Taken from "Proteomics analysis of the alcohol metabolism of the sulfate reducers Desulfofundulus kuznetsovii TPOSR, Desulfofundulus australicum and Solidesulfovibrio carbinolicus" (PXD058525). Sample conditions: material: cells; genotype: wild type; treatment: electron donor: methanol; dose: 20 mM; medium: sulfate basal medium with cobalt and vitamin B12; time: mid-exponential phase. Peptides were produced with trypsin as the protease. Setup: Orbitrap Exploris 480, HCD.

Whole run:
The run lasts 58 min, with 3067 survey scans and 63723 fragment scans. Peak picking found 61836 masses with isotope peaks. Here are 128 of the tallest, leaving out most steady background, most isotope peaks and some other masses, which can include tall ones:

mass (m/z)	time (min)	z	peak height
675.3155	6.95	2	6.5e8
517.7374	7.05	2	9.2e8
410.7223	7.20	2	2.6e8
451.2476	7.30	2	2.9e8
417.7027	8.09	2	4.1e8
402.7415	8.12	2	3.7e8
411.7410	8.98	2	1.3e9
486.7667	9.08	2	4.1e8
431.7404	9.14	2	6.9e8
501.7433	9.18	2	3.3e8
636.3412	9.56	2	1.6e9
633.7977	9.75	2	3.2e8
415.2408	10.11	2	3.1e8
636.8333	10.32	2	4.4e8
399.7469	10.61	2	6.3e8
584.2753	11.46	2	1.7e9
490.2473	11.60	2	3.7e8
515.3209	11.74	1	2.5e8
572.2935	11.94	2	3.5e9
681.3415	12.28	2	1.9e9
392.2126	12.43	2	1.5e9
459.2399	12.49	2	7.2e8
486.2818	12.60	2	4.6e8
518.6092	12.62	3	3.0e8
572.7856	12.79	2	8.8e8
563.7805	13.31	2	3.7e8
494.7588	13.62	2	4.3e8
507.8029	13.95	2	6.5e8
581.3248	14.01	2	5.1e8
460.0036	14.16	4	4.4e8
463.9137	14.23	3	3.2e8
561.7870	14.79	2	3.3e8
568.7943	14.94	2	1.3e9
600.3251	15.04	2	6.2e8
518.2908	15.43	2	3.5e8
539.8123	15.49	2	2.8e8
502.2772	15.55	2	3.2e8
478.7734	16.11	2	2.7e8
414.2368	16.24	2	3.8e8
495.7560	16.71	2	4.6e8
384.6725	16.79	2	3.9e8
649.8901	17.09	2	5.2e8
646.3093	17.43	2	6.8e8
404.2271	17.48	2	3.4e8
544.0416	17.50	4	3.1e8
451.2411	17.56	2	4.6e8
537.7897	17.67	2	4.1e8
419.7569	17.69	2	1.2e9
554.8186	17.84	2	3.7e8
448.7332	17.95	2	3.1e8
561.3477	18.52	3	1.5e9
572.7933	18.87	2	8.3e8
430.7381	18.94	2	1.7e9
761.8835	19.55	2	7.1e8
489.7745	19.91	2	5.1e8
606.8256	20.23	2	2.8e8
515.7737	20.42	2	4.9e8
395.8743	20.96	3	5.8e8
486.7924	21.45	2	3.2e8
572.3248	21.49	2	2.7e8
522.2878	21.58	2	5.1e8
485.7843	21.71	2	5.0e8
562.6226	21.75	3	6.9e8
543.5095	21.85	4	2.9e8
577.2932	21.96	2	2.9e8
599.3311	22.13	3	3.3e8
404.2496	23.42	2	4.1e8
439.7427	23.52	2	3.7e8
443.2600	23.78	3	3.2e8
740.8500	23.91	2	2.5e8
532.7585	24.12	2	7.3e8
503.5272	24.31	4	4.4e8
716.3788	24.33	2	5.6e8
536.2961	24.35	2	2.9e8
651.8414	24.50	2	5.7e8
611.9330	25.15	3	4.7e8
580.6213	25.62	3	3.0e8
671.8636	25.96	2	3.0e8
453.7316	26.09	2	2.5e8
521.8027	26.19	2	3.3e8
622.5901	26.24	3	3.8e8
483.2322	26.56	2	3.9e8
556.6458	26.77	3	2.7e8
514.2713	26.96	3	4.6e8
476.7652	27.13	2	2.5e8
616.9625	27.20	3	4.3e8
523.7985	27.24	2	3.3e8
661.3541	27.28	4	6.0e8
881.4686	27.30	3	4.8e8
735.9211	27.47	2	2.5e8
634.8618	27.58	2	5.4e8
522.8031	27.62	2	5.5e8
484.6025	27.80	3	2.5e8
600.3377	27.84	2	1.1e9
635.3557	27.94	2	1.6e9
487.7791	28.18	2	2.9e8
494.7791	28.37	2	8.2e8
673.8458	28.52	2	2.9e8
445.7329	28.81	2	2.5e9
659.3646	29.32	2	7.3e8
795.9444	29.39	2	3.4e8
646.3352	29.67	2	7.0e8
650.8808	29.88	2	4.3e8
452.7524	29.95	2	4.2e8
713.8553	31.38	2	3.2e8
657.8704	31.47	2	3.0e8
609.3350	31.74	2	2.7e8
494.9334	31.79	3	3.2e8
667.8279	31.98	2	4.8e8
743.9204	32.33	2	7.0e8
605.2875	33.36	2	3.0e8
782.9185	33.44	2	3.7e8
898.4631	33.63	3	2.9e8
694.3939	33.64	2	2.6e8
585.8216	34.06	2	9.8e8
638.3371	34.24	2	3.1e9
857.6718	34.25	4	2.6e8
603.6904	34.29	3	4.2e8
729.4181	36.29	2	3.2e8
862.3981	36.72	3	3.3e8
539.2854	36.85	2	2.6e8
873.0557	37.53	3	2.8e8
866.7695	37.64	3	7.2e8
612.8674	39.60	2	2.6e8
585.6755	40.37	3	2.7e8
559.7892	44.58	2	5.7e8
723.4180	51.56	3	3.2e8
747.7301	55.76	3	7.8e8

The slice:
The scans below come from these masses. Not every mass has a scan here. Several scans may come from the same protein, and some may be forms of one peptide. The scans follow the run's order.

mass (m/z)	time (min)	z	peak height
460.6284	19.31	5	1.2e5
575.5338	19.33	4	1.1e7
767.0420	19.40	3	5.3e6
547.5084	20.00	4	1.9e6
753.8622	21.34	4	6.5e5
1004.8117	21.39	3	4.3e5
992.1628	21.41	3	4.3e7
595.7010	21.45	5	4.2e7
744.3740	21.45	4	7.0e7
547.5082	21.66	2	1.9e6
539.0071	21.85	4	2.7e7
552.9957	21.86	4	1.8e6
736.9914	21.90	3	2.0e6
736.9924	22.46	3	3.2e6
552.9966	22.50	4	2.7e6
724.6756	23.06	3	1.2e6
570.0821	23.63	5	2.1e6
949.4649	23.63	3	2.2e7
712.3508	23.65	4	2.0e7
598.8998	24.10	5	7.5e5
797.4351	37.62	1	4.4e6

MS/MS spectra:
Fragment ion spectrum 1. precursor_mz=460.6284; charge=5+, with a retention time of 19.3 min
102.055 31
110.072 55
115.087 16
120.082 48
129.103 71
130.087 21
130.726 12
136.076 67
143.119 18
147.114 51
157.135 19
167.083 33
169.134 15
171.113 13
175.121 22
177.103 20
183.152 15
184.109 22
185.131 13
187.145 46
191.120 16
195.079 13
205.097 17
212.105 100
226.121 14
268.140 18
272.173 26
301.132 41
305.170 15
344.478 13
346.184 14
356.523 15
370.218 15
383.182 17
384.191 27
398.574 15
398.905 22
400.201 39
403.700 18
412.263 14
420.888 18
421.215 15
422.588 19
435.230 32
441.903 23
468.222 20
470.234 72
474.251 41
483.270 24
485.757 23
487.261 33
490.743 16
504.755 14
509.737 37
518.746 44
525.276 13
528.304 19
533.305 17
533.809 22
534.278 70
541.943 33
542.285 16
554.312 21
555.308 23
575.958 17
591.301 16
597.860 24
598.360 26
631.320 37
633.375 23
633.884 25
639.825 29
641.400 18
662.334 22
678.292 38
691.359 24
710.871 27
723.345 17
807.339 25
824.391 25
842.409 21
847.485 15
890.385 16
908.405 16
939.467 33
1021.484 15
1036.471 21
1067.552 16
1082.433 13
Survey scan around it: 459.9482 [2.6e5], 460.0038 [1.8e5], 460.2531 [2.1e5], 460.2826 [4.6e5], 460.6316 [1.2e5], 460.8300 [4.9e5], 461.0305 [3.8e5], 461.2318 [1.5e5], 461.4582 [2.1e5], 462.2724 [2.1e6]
Suggested sequence: KYHVYDETIPNPTDENVHK (prob. 0.90)
Protein: L-threonine dehydrogenase (C3Y92_00550, A0A4P6HFU0, Solidesulfovibrio carbinolicus)
Fragment assignments: imm. E = 102.06, imm. H = 110.07, y1-H2O = 129.10, y1-NH3 = 130.09, imm. Y = 136.08, y1 = 147.11, b5 2+ = 346.18, y10 3+ = 384.19, YHV internal = 400.20, b6 2+ = 403.70, b7 2+ = 468.22, y8 2+ = 470.23, b8-H2O 2+ = 509.74, b8 2+ = 518.75, b4 = 528.30, b5 = 691.36, y6-H2O = 723.35, y7-H2O = 824.39, y7 = 842.41, y8 = 939.47, b8 = 1036.47

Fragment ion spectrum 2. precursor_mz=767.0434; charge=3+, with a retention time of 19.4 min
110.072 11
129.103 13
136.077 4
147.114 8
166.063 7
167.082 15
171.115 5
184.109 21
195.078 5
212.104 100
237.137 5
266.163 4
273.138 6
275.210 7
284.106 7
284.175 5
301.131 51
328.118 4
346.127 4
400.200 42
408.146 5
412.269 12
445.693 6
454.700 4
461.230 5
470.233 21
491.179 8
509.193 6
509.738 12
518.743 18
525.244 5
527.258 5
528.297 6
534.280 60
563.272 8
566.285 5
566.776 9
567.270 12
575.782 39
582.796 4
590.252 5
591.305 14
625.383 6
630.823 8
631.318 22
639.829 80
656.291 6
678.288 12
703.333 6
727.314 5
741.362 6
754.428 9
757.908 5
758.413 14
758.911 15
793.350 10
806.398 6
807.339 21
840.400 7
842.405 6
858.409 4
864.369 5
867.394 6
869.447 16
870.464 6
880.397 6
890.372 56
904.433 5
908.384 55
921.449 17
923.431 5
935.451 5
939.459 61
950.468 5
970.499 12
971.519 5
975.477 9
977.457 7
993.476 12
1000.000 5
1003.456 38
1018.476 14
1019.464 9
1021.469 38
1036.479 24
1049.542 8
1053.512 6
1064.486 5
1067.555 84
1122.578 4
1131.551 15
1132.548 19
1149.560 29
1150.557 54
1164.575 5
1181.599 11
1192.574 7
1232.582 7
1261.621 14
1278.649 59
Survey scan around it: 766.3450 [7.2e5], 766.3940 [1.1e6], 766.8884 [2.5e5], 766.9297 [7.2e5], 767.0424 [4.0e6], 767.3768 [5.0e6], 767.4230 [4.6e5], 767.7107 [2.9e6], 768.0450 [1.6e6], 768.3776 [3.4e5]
Same neutral mass and time as scan 1, whose b4, b8, b8 2+, y7, y8 and y8 2+ recur. So it is probably the same peptide, though this scan can't settle it alone.
Suggested sequence: no peptide assigned

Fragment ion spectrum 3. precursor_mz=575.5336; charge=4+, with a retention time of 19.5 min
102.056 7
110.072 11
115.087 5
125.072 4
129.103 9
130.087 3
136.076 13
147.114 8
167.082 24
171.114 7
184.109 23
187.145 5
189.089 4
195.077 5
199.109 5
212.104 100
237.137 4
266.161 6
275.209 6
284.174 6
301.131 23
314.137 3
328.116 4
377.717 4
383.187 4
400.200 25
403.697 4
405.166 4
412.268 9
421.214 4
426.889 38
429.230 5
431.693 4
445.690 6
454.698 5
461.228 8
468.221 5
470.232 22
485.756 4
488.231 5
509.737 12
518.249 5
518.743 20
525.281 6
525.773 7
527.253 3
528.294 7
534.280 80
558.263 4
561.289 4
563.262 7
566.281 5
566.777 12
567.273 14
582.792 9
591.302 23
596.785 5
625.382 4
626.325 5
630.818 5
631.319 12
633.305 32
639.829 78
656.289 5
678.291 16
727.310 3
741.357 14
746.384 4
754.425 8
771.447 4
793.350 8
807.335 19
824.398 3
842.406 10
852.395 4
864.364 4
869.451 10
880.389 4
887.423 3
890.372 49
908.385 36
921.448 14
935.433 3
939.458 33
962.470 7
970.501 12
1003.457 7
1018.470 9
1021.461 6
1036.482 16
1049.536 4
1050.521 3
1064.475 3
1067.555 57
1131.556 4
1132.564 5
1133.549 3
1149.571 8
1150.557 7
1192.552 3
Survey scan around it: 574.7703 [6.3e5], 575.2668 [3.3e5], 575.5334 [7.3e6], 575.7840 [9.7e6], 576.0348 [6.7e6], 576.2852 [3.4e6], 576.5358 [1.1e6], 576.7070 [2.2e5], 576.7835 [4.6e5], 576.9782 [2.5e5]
The same neutral mass and time as scan 1, whose b4, b6 2+, b7 2+, b8, b8 2+, y7, y8 and y8 2+ are here too. So it is probably the same peptide, though this scan can't settle it alone.
Suggested sequence: no reliable match

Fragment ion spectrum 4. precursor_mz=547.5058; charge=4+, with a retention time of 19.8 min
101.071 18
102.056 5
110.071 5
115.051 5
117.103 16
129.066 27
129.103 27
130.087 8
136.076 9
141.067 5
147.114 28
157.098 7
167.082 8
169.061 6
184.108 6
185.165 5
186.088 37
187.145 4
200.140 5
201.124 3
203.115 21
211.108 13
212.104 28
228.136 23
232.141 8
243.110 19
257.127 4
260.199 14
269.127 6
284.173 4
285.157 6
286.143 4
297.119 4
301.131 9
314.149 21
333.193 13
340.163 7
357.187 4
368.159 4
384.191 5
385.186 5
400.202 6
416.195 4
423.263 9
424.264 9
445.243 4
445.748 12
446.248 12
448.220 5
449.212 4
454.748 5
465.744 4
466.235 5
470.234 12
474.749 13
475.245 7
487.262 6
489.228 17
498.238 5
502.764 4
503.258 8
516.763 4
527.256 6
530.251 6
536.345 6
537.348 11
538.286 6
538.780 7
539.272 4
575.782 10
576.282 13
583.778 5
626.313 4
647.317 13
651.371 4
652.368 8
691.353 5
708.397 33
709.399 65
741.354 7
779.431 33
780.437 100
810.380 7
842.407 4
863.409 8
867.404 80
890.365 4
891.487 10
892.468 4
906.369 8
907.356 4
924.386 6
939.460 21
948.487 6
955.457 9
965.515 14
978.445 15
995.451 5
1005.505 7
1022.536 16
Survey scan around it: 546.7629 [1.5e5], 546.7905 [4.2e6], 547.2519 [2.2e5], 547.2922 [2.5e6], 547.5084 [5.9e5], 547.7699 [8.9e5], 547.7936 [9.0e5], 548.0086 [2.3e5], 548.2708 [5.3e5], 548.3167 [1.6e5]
Suggested sequence: unidentified

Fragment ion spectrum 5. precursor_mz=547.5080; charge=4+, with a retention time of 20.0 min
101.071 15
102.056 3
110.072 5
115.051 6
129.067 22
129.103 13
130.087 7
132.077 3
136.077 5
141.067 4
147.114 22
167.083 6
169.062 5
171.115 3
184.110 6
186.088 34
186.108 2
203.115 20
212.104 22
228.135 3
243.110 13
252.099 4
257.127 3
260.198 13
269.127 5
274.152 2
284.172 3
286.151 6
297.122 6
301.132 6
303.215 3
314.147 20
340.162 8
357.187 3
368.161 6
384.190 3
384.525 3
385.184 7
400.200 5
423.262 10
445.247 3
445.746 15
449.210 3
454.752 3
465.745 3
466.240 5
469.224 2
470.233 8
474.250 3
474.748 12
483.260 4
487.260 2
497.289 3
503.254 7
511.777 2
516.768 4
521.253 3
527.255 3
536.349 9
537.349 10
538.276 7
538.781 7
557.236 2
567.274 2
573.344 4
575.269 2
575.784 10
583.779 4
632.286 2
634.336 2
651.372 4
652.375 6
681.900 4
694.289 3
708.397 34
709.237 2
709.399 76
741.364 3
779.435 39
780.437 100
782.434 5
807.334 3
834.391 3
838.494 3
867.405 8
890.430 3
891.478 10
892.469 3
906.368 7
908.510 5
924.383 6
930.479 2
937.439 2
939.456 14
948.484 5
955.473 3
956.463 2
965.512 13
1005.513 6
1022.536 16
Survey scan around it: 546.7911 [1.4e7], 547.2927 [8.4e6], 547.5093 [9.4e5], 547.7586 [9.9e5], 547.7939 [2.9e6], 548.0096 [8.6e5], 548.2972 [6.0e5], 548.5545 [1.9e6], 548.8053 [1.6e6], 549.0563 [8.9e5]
Suggested sequence: not identified

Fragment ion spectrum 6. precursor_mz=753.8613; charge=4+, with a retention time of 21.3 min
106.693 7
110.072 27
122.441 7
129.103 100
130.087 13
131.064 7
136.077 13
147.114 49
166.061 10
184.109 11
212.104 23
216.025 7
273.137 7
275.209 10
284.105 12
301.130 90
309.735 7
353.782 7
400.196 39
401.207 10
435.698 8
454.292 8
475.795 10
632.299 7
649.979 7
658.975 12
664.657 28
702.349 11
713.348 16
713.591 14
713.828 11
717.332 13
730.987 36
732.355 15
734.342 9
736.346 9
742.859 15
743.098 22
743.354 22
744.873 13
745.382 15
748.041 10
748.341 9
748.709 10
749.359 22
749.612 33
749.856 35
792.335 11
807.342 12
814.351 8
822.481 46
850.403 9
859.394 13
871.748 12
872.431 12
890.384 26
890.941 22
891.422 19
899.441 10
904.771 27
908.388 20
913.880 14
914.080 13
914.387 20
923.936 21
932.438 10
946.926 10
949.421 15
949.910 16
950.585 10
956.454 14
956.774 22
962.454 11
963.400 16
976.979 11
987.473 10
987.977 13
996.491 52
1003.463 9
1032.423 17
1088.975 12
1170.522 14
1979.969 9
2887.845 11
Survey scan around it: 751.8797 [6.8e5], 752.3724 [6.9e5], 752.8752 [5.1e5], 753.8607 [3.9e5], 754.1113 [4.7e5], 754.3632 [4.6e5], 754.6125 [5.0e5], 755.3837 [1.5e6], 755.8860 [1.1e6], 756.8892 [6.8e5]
Suggested sequence: YHVYDETIPNPTDENVHKGVEVYKK with a calcium ion in place of two protons (+37.947 Da); the site is not settled (prob. 0.90)
Protein: L-threonine dehydrogenase (C3Y92_00550, A0A4P6HFU0, Solidesulfovibrio carbinolicus)
Fragment assignments: imm. H = 110.07, y1-H2O = 129.10, y1-NH3 = 130.09, imm. Y = 136.08, y1 = 147.11, PN-CO internal = 184.11, PN internal = 212.10, a2 = 273.14, y2 = 275.21, b2 = 301.13, b3 = 400.20, y8 2+ = 475.80, y16 3+ = 632.30, y17 3+ = 664.66, y18 3+ = 702.35, b18 3+ = 730.99, prec-H2O 4+ = 749.36, prec-NH3 4+ = 749.61, prec-NH3 4+ isotope = 749.86, b13 2+ = 792.34, b6 = 807.34, y7 = 822.48, y22 3+ = 871.75, b7-H2O = 890.38, y15 2+ = 890.94, y23 3+ = 904.77, b7 = 908.39, b15 2+ = 913.88, b15 2+ isotope = 914.39, y8 = 950.59, b16 2+ = 963.40, y17-H2O 2+ = 987.47, y17-NH3 2+ = 987.98, y17 2+ = 996.49, b8-H2O = 1003.46

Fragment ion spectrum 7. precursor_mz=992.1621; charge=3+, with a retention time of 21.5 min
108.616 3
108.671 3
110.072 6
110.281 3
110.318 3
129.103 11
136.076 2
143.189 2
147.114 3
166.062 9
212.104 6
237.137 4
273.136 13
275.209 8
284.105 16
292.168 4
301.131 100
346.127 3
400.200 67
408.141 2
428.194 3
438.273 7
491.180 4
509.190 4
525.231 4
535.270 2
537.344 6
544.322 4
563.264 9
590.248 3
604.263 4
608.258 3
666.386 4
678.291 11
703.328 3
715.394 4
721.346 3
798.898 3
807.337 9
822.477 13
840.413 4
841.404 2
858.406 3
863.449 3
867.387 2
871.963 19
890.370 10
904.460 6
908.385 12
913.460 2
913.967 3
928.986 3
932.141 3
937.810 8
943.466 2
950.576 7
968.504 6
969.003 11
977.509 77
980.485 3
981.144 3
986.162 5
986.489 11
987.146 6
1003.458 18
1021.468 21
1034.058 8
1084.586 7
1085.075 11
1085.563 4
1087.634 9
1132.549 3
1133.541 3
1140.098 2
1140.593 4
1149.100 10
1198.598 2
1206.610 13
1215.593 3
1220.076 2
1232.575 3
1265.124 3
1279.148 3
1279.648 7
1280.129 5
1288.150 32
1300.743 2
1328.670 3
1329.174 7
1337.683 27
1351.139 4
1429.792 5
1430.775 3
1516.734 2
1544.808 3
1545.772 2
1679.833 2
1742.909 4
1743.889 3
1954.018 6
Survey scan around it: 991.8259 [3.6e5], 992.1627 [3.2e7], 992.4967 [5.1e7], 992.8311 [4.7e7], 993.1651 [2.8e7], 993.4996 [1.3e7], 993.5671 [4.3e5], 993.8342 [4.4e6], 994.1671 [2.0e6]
Compared with scan 6, this peptide measures about 37.95 Da lighter. The peaks in common include that scan's b2, b3, b6, b7, y1, y2, y7 and y8. Shifted by that mass, divided by the ion's charge: that scan's y15 2+ to 871.96, y17 2+ to 977.51.
Suggested sequence: YHVYDETIPNPTDENVHKGVEVYKK (prob. 0.99)
Protein: L-threonine dehydrogenase (C3Y92_00550, A0A4P6HFU0, Solidesulfovibrio carbinolicus)
Fragment assignments: imm. H = 110.07, y1-H2O = 129.10, imm. Y = 136.08, y1 = 147.11, PN internal = 212.10, HV internal = 237.14, a2 = 273.14, y2 = 275.21, YK internal = 292.17, b2 = 301.13, DET internal = 346.13, b3 = 400.20, YDE internal = 408.14, y3 = 438.27, YDET internal = 509.19, PNPTD internal = 525.23, a4 = 535.27, y4 = 537.34, y9 2+ = 544.32, b4 = 563.26, y5 = 666.39, b5 = 678.29, y12 2+ = 715.39, b6 = 807.34, y7 = 822.48, y15-NH3 2+ = 863.45, y15 2+ = 871.96, b7-H2O = 890.37, b7 = 908.39, y16 2+ = 928.99, y24 3+ = 937.81, y8 = 950.58, y17-H2O 2+ = 968.50, y17-NH3 2+ = 969.00, y17 2+ = 977.51, prec-H2O 3+ = 986.16, prec-NH3 3+ = 986.49, b8-H2O = 1003.46, b8 = 1021.47, y18 2+ = 1034.06, y19 2+ = 1084.59, y9 = 1087.63, y20-H2O 2+ = 1140.10, y20-NH3 2+ = 1140.59, y20 2+ = 1149.10, y21 2+ = 1206.61, b10 = 1232.58, y22-H2O 2+ = 1279.15, y22-H2O 2+ isotope = 1279.65, y22 2+ = 1288.15, y11 = 1300.74, y23-H2O 2+ = 1328.67, y23-NH3 2+ = 1329.17, y23 2+ = 1337.68, y12 = 1429.79, y13 = 1544.81, y15 = 1742.91, y17 = 1954.02

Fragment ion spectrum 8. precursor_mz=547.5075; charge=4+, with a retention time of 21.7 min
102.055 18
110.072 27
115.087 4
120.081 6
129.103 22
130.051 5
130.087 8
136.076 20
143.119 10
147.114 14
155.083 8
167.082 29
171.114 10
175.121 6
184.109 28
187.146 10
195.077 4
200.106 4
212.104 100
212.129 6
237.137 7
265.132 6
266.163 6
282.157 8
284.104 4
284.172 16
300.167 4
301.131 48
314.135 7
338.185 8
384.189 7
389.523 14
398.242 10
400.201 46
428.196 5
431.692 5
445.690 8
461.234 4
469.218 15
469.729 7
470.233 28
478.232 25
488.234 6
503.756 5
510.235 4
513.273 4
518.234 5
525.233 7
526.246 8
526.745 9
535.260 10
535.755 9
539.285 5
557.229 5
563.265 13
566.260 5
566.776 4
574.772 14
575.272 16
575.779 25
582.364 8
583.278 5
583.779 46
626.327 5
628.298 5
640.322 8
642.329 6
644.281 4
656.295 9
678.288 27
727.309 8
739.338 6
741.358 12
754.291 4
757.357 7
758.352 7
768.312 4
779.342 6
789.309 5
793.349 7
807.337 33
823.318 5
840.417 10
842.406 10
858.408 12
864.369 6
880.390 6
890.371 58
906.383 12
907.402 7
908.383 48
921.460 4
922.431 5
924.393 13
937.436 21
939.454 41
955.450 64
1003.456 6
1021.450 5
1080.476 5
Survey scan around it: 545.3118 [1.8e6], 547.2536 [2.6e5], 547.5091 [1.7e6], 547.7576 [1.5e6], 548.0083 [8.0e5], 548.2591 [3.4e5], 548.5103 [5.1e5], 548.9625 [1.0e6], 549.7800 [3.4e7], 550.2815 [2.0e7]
Suggested sequence: YHVYDETIPNPTDENVH[Oxidation]K (prob. 0.30); else YHVYDETIPNP[Oxidation]TDENVHK (prob. 0.25); else YHVYDETIP[Oxidation]NPTDENVHK (prob. 0.10)
Protein: L-threonine dehydrogenase (C3Y92_00550, A0A4P6HFU0, Solidesulfovibrio carbinolicus), if the peptide is right
Fragment assignments (first sequence): imm. E = 102.06, imm. H = 110.07, y1-H2O = 129.10, y1-NH3 = 130.09, imm. Y = 136.08, y1 = 147.11, PN-CO internal = 184.11, PN internal = 212.10, HV internal = 237.14, y2-H2O = 282.16, y2 = 300.17, b2 = 301.13, PTD internal = 314.14, y10 3+ = 389.52, b3 = 400.20, b7-H2O 2+ = 445.69, y8-H2O 2+ = 469.22, y8 2+ = 478.23, y4 = 513.27, PNPTD internal = 525.23, y9-H2O 2+ = 526.25, y9-NH3 2+ = 526.75, y9 2+ = 535.26, b4 = 563.27, y10-H2O 2+ = 574.77, y10-NH3 2+ = 575.27, y10 2+ = 583.78, y11 2+ = 640.32, y5 = 642.33, PTDENV internal = 656.30, b5 = 678.29, y6-H2O = 739.34, y6 = 757.36, a6 = 779.34, b6 = 807.34, y7 = 858.41, a7 = 880.39, b7-H2O = 890.37, b7 = 908.38, y8-H2O = 937.44, y8 = 955.45, b8-H2O = 1003.46

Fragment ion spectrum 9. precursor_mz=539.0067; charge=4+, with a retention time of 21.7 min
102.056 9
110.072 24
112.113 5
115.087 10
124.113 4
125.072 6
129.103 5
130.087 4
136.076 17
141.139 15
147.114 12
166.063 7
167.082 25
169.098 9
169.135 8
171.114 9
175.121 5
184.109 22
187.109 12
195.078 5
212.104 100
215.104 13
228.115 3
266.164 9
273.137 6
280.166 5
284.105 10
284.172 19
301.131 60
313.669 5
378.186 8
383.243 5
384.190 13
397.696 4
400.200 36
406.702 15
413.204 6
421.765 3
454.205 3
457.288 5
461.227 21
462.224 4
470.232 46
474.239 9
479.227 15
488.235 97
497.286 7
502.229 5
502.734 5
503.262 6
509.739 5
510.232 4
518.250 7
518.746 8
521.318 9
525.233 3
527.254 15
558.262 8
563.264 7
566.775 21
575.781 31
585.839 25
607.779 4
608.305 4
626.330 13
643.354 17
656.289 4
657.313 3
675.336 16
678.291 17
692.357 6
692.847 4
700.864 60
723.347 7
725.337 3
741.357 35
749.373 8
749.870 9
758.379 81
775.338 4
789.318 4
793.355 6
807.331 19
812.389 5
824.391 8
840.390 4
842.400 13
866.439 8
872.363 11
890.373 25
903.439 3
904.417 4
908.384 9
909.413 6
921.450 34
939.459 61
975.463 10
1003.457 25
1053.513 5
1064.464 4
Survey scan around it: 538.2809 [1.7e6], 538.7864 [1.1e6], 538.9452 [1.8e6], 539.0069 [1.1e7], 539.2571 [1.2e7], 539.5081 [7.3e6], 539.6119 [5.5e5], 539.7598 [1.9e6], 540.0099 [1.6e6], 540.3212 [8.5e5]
Relative to scan 1, the neutral mass is about 146.11 Da lighter. Shared peaks include that scan's y1, y7, y8, y8 2+ and y10 3+. Shifted by that mass: scan 1's b8 to 890.37 (b7 here).
Suggested sequence: YHVYDET[Dehydrated]IPNPTDENVHK (prob. 0.85)
Protein: L-threonine dehydrogenase (C3Y92_00550, A0A4P6HFU0, Solidesulfovibrio carbinolicus)
Fragment assignments: imm. E = 102.06, imm. H = 110.07, y1-H2O = 129.10, y1-NH3 = 130.09, imm. Y = 136.08, y1 = 147.11, PN-CO internal = 184.11, PN internal = 212.10, y2-H2O = 266.16, a2 = 273.14, y2 = 284.17, b2 = 301.13, y5 2+ = 313.67, y3 = 383.24, y10 3+ = 384.19, b3 = 400.20, y8-H2O 2+ = 461.23, y8 2+ = 470.23, y4 = 497.29, b8 2+ = 502.23, b8 2+ isotope = 502.73, y9-H2O 2+ = 518.25, y9-NH3 2+ = 518.75, PNPTD internal = 525.23, y9 2+ = 527.25, b4 = 563.26, y10-H2O 2+ = 566.78, y10 2+ = 575.78, b10 2+ = 607.78, y5 = 626.33, PTDENV internal = 656.29, b5 = 678.29, y6-H2O = 723.35, y6 = 741.36, b6-H2O = 789.32, b6 = 807.33, y7-H2O = 824.39, y7 = 842.40, b7-H2O = 872.36, b7 = 890.37, y8-H2O = 921.45, y8 = 939.46, a8 = 975.46, b8 = 1003.46

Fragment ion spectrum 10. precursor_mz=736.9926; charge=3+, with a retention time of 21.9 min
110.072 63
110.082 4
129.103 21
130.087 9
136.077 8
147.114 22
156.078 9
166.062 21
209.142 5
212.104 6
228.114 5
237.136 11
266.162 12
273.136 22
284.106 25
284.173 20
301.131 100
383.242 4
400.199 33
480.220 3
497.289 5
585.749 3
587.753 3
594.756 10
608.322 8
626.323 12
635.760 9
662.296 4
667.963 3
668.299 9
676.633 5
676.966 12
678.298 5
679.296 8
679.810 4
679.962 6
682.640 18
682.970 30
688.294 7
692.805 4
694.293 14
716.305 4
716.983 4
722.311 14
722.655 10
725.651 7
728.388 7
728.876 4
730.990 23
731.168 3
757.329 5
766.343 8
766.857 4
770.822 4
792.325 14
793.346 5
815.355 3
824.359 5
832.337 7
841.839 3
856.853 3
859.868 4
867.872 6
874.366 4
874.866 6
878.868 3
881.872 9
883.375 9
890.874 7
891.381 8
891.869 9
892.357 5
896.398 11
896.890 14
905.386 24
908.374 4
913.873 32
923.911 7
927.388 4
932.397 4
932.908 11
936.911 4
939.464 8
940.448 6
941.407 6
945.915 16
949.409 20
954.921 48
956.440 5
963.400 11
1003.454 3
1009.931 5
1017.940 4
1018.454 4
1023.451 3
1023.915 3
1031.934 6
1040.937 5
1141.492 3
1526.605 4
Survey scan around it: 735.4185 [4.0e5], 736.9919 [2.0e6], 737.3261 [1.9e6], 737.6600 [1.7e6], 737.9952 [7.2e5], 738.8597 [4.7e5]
Suggested sequence: unassigned

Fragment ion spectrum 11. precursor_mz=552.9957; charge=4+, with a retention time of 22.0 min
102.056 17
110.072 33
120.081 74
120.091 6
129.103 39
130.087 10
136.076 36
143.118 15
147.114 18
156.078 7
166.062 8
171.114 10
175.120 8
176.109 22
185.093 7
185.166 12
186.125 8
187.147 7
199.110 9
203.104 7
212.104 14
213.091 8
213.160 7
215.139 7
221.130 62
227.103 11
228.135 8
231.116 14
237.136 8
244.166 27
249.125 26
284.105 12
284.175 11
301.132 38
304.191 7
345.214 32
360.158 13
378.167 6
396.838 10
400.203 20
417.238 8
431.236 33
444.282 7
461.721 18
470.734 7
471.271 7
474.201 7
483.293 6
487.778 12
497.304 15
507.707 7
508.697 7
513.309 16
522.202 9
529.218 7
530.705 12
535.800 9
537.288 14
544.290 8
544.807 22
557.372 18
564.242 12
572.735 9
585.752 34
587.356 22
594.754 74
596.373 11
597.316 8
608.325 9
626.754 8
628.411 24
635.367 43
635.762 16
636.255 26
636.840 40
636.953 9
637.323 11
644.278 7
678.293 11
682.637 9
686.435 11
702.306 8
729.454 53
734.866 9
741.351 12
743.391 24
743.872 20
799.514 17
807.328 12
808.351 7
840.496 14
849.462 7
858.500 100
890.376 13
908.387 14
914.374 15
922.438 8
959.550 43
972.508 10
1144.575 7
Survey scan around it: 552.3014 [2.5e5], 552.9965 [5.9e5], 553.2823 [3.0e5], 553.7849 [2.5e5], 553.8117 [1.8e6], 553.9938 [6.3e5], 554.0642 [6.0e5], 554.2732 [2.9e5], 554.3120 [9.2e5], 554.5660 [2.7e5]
Suggested sequence: unidentified

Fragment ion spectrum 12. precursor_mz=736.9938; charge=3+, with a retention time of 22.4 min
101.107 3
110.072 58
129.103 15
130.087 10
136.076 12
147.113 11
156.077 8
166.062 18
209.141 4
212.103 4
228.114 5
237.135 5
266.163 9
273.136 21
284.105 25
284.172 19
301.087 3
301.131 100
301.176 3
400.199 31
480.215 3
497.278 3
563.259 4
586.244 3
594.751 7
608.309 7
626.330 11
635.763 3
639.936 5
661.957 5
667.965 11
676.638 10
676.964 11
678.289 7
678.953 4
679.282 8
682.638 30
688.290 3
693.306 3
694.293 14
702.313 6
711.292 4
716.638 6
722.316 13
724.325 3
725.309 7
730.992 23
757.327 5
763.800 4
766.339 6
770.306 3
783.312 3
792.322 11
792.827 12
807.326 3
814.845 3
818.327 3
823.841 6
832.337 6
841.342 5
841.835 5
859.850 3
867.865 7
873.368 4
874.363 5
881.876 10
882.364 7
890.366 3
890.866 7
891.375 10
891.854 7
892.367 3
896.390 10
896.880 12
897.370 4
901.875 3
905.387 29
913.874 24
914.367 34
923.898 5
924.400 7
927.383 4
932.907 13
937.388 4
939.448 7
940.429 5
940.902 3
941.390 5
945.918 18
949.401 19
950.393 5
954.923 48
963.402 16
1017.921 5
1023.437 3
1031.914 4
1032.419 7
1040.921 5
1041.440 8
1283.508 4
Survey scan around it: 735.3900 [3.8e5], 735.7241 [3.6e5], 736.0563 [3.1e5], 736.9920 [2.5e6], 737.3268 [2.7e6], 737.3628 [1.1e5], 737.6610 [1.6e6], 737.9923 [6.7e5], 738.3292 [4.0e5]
Suggested sequence: unknown

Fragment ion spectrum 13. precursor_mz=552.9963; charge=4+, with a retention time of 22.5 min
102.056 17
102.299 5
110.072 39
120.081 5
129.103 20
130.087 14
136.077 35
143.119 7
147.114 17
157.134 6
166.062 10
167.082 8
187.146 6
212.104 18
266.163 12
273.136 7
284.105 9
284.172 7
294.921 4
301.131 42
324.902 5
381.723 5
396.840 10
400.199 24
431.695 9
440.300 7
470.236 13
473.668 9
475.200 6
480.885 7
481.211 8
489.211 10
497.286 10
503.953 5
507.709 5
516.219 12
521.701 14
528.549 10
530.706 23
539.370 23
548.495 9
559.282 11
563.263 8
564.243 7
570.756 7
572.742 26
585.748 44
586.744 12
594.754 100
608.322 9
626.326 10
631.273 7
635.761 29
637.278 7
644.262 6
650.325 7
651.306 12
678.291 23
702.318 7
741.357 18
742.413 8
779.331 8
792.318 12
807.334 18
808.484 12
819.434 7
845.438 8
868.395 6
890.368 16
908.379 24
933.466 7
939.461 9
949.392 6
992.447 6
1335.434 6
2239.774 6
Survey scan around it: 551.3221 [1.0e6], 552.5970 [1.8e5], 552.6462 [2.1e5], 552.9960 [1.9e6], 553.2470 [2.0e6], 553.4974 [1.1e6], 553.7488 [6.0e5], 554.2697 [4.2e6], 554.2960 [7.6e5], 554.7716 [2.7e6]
Suggested sequence: unknown

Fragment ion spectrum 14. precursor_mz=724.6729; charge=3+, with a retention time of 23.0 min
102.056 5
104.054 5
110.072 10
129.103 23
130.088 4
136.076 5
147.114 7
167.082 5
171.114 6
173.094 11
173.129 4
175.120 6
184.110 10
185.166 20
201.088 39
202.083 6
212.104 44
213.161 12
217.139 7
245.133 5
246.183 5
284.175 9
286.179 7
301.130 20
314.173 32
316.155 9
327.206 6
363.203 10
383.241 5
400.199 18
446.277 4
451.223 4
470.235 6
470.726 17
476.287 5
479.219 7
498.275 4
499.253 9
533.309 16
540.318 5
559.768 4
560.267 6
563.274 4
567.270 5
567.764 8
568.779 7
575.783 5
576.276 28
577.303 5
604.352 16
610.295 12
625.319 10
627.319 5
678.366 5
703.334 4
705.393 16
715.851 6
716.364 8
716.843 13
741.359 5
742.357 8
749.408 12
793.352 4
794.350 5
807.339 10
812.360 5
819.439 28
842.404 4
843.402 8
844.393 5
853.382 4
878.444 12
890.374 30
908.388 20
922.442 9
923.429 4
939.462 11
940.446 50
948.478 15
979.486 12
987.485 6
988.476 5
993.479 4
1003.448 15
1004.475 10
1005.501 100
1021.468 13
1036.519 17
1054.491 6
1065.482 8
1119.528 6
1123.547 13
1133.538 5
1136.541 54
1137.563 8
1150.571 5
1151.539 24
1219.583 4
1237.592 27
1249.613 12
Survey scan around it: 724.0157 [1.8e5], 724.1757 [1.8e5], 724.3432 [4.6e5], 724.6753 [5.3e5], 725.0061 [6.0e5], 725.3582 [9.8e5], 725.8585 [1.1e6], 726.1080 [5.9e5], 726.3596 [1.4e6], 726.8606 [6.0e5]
Against scan 9, the neutral mass is about 19.00 Da heavier. Shared peaks include scan 9's b2, b3, b6, y1, y2 and y3.
Suggested sequence: YHVYDETIPNPTDEN[Deamidated]VHK (prob. 0.98)
Protein: L-threonine dehydrogenase (C3Y92_00550, A0A4P6HFU0, Solidesulfovibrio carbinolicus)
Fragment assignments: imm. E = 102.06, imm. H = 110.07, y1-H2O = 129.10, y1-NH3 = 130.09, imm. Y = 136.08, y1 = 147.11, y2 = 284.18, b2 = 301.13, y3 = 383.24, b3 = 400.20, y8 2+ = 470.73, y4 = 498.28, b9 2+ = 559.77, y10-H2O 2+ = 567.27, y10-NH3 2+ = 567.76, y10 2+ = 576.28, y5-NH3 = 610.30, y5 = 627.32, b6 = 807.34, b7-H2O = 890.37, b7 = 908.39, y8-H2O = 922.44, y8 = 940.45, a8 = 993.48, b8 = 1021.47, y9 = 1054.49, y10-H2O = 1133.54, y10 = 1151.54

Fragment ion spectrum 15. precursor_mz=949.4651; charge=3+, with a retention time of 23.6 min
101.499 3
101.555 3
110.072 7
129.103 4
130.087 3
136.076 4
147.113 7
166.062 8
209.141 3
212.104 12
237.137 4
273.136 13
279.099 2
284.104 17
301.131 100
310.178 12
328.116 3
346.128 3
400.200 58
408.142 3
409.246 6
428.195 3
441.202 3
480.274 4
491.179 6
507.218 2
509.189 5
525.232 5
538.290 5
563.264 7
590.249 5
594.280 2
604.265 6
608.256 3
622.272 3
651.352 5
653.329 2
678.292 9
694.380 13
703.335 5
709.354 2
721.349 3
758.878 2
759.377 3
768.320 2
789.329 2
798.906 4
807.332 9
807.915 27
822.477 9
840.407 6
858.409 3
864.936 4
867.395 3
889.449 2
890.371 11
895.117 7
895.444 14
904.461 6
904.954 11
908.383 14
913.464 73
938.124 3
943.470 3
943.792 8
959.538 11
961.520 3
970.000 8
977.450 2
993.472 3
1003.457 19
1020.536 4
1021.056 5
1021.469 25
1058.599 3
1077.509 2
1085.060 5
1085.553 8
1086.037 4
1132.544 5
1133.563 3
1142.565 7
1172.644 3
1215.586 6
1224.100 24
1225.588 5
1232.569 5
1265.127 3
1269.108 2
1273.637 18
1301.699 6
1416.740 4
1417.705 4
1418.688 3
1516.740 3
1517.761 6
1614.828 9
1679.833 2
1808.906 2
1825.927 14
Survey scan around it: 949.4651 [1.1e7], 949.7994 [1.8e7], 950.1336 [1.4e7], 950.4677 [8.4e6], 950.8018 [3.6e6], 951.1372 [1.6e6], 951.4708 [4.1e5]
Compared with scan 7, the neutral mass is about 128.09 Da lighter. Shared peaks include scan 7's b3, b4, b5, b6, b7, b8, b10 and y1. Shifted by that mass: that scan's y3 to 310.18 (y2 here), y4 to 409.25 (y3 here), y5 to 538.29 (y4 here), y7 to 694.38 (y6 here), y8 to 822.48 (y7 here).
Suggested sequence: YHVYDETIPNPTDENVHKGVEVYK (prob. 0.99)
Protein: L-threonine dehydrogenase (C3Y92_00550, A0A4P6HFU0, Solidesulfovibrio carbinolicus)
Fragment assignments: imm. H = 110.07, y1-H2O = 129.10, y1-NH3 = 130.09, imm. Y = 136.08, y1 = 147.11, HV-CO internal = 209.14, PN internal = 212.10, HV internal = 237.14, a2 = 273.14, YD internal = 279.10, b2 = 301.13, y2 = 310.18, DET-H2O internal = 328.12, DET internal = 346.13, b3 = 400.20, YDE internal = 408.14, y3 = 409.25, y8 2+ = 480.27, YDET internal = 509.19, PNPTD internal = 525.23, y4 = 538.29, b4 = 563.26, y11 2+ = 651.35, b5 = 678.29, y6 = 694.38, y13 2+ = 759.38, b6-H2O = 789.33, y14-H2O 2+ = 798.91, b6 = 807.33, y14 2+ = 807.92, y7 = 822.48, y15 2+ = 864.94, b7-H2O = 890.37, y16-H2O 2+ = 904.46, y16-NH3 2+ = 904.95, b7 = 908.38, y16 2+ = 913.46, prec-H2O 3+ = 943.47, prec-NH3 3+ = 943.79, y8 = 959.54, y17 2+ = 970.00, a8 = 993.47, b8-H2O = 1003.46, y18 2+ = 1020.54, b8 = 1021.47, y9 = 1058.60, y19 2+ = 1085.06, y19 2+ isotope = 1085.55, y20-H2O 2+ = 1133.56, y20 2+ = 1142.57, y10 = 1172.64, y21-NH3 2+ = 1215.59, y21 2+ = 1224.10, b10 = 1232.57, y22-NH3 2+ = 1265.13, b22 2+ = 1269.11, y22 2+ = 1273.64, y11 = 1301.70, y12 = 1416.74, y13 = 1517.76, y14 = 1614.83, y16-NH3 = 1808.91, y16 = 1825.93

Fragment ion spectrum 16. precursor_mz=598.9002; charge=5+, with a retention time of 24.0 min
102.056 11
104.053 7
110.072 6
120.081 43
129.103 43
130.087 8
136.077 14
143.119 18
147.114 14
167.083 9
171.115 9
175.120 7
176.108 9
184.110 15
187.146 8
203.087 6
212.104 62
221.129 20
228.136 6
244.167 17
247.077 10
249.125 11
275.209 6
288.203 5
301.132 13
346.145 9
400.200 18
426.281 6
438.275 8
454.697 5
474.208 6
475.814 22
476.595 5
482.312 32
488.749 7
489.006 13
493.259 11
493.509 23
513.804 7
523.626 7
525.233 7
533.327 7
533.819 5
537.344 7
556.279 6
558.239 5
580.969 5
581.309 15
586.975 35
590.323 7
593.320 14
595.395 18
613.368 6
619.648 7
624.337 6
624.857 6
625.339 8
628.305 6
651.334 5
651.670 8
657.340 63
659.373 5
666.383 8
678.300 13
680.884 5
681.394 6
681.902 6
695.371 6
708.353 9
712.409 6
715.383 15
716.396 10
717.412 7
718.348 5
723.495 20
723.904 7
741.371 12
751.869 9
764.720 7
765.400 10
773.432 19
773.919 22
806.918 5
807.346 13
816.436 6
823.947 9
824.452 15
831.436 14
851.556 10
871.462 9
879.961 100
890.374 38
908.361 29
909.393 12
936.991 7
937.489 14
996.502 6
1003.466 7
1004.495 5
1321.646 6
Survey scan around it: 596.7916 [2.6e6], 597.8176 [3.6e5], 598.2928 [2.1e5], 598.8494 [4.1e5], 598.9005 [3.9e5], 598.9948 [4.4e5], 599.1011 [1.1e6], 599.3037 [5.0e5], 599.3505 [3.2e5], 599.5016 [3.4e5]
Relative to scan 7, the neutral mass is about 16.00 Da heavier. Recurring here: scan 7's b3, b5, b6, y1, y2, y3, y4 and y5. Shifted by that mass, divided by the ion's charge: that scan's y15 2+ to 879.96, y16 2+ to 936.99.
Suggested sequence: YHVYDETIPNPTDENVH[Oxidation]KGVEVYKK (prob. 0.60)
Protein: L-threonine dehydrogenase (C3Y92_00550, A0A4P6HFU0, Solidesulfovibrio carbinolicus), if the peptide is right
Fragment assignments: imm. E = 102.06, imm. H = 110.07, y1-H2O = 129.10, y1-NH3 = 130.09, imm. Y = 136.08, y1 = 147.11, y2 = 275.21, b2 = 301.13, b3 = 400.20, y3 = 438.28, b7 2+ = 454.70, PNPTD internal = 525.23, y4 = 537.34, y15 3+ = 586.98, y17 3+ = 657.34, y5 = 666.38, b5 = 678.30, b6 = 807.35, y14 2+ = 831.44, y15-NH3 2+ = 871.46, y15 2+ = 879.96, b7-H2O = 890.37, y16 2+ = 936.99, y16 2+ isotope = 937.49, b8-H2O = 1003.47

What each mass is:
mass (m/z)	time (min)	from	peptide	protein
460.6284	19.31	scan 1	KYHVYDETIPNPTDENVHK	L-threonine dehydrogenase (A0A4P6HFU0)
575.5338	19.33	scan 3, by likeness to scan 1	KYHVYDETIPNPTDENVHK	L-threonine dehydrogenase (A0A4P6HFU0)
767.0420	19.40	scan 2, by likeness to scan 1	KYHVYDETIPNPTDENVHK	L-threonine dehydrogenase (A0A4P6HFU0)
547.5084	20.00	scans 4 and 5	no label	-
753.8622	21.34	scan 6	YHVYDETIPNPTDENVHKGVEVYKK and a calcium ion in place of two protons (+37.947 Da), position not fixed by the fragments	L-threonine dehydrogenase (A0A4P6HFU0)
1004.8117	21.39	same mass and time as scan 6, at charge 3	YHVYDETIPNPTDENVHKGVEVYKK, carrying a calcium ion in place of two protons (+37.947 Da) at an undetermined site	L-threonine dehydrogenase (A0A4P6HFU0)
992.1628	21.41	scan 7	YHVYDETIPNPTDENVHKGVEVYKK	L-threonine dehydrogenase (A0A4P6HFU0)
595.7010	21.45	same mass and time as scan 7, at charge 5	YHVYDETIPNPTDENVHKGVEVYKK	L-threonine dehydrogenase (A0A4P6HFU0)
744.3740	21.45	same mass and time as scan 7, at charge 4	YHVYDETIPNPTDENVHKGVEVYKK	L-threonine dehydrogenase (A0A4P6HFU0)
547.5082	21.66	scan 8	YHVYDETIPNPTDENVH[Oxidation]K (only a guess)	L-threonine dehydrogenase (A0A4P6HFU0), if the peptide is right
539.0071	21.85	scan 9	YHVYDET[Dehydrated]IPNPTDENVHK	L-threonine dehydrogenase (A0A4P6HFU0)
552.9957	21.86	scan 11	no label	-
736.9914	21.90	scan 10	no label	-
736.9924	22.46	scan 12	no label	-
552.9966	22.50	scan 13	no label	-
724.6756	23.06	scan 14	YHVYDETIPNPTDEN[Deamidated]VHK	L-threonine dehydrogenase (A0A4P6HFU0)
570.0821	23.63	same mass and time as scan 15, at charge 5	YHVYDETIPNPTDENVHKGVEVYK	L-threonine dehydrogenase (A0A4P6HFU0)
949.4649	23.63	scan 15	YHVYDETIPNPTDENVHKGVEVYK	L-threonine dehydrogenase (A0A4P6HFU0)
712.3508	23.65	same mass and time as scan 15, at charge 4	YHVYDETIPNPTDENVHKGVEVYK	L-threonine dehydrogenase (A0A4P6HFU0)
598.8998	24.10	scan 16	YHVYDETIPNPTDENVH[Oxidation]KGVEVYKK (uncertain)	L-threonine dehydrogenase (A0A4P6HFU0), if the peptide is right
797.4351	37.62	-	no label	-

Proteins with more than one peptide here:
- Scans 1, 6, 7, 9, 14 and 15: 4 peptides of L-threonine dehydrogenase (C3Y92_00550, A0A4P6HFU0, Solidesulfovibrio carbinolicus). These scans cover residues 65-90 of its 393 residues. Scans 8 and 16 may belong here too.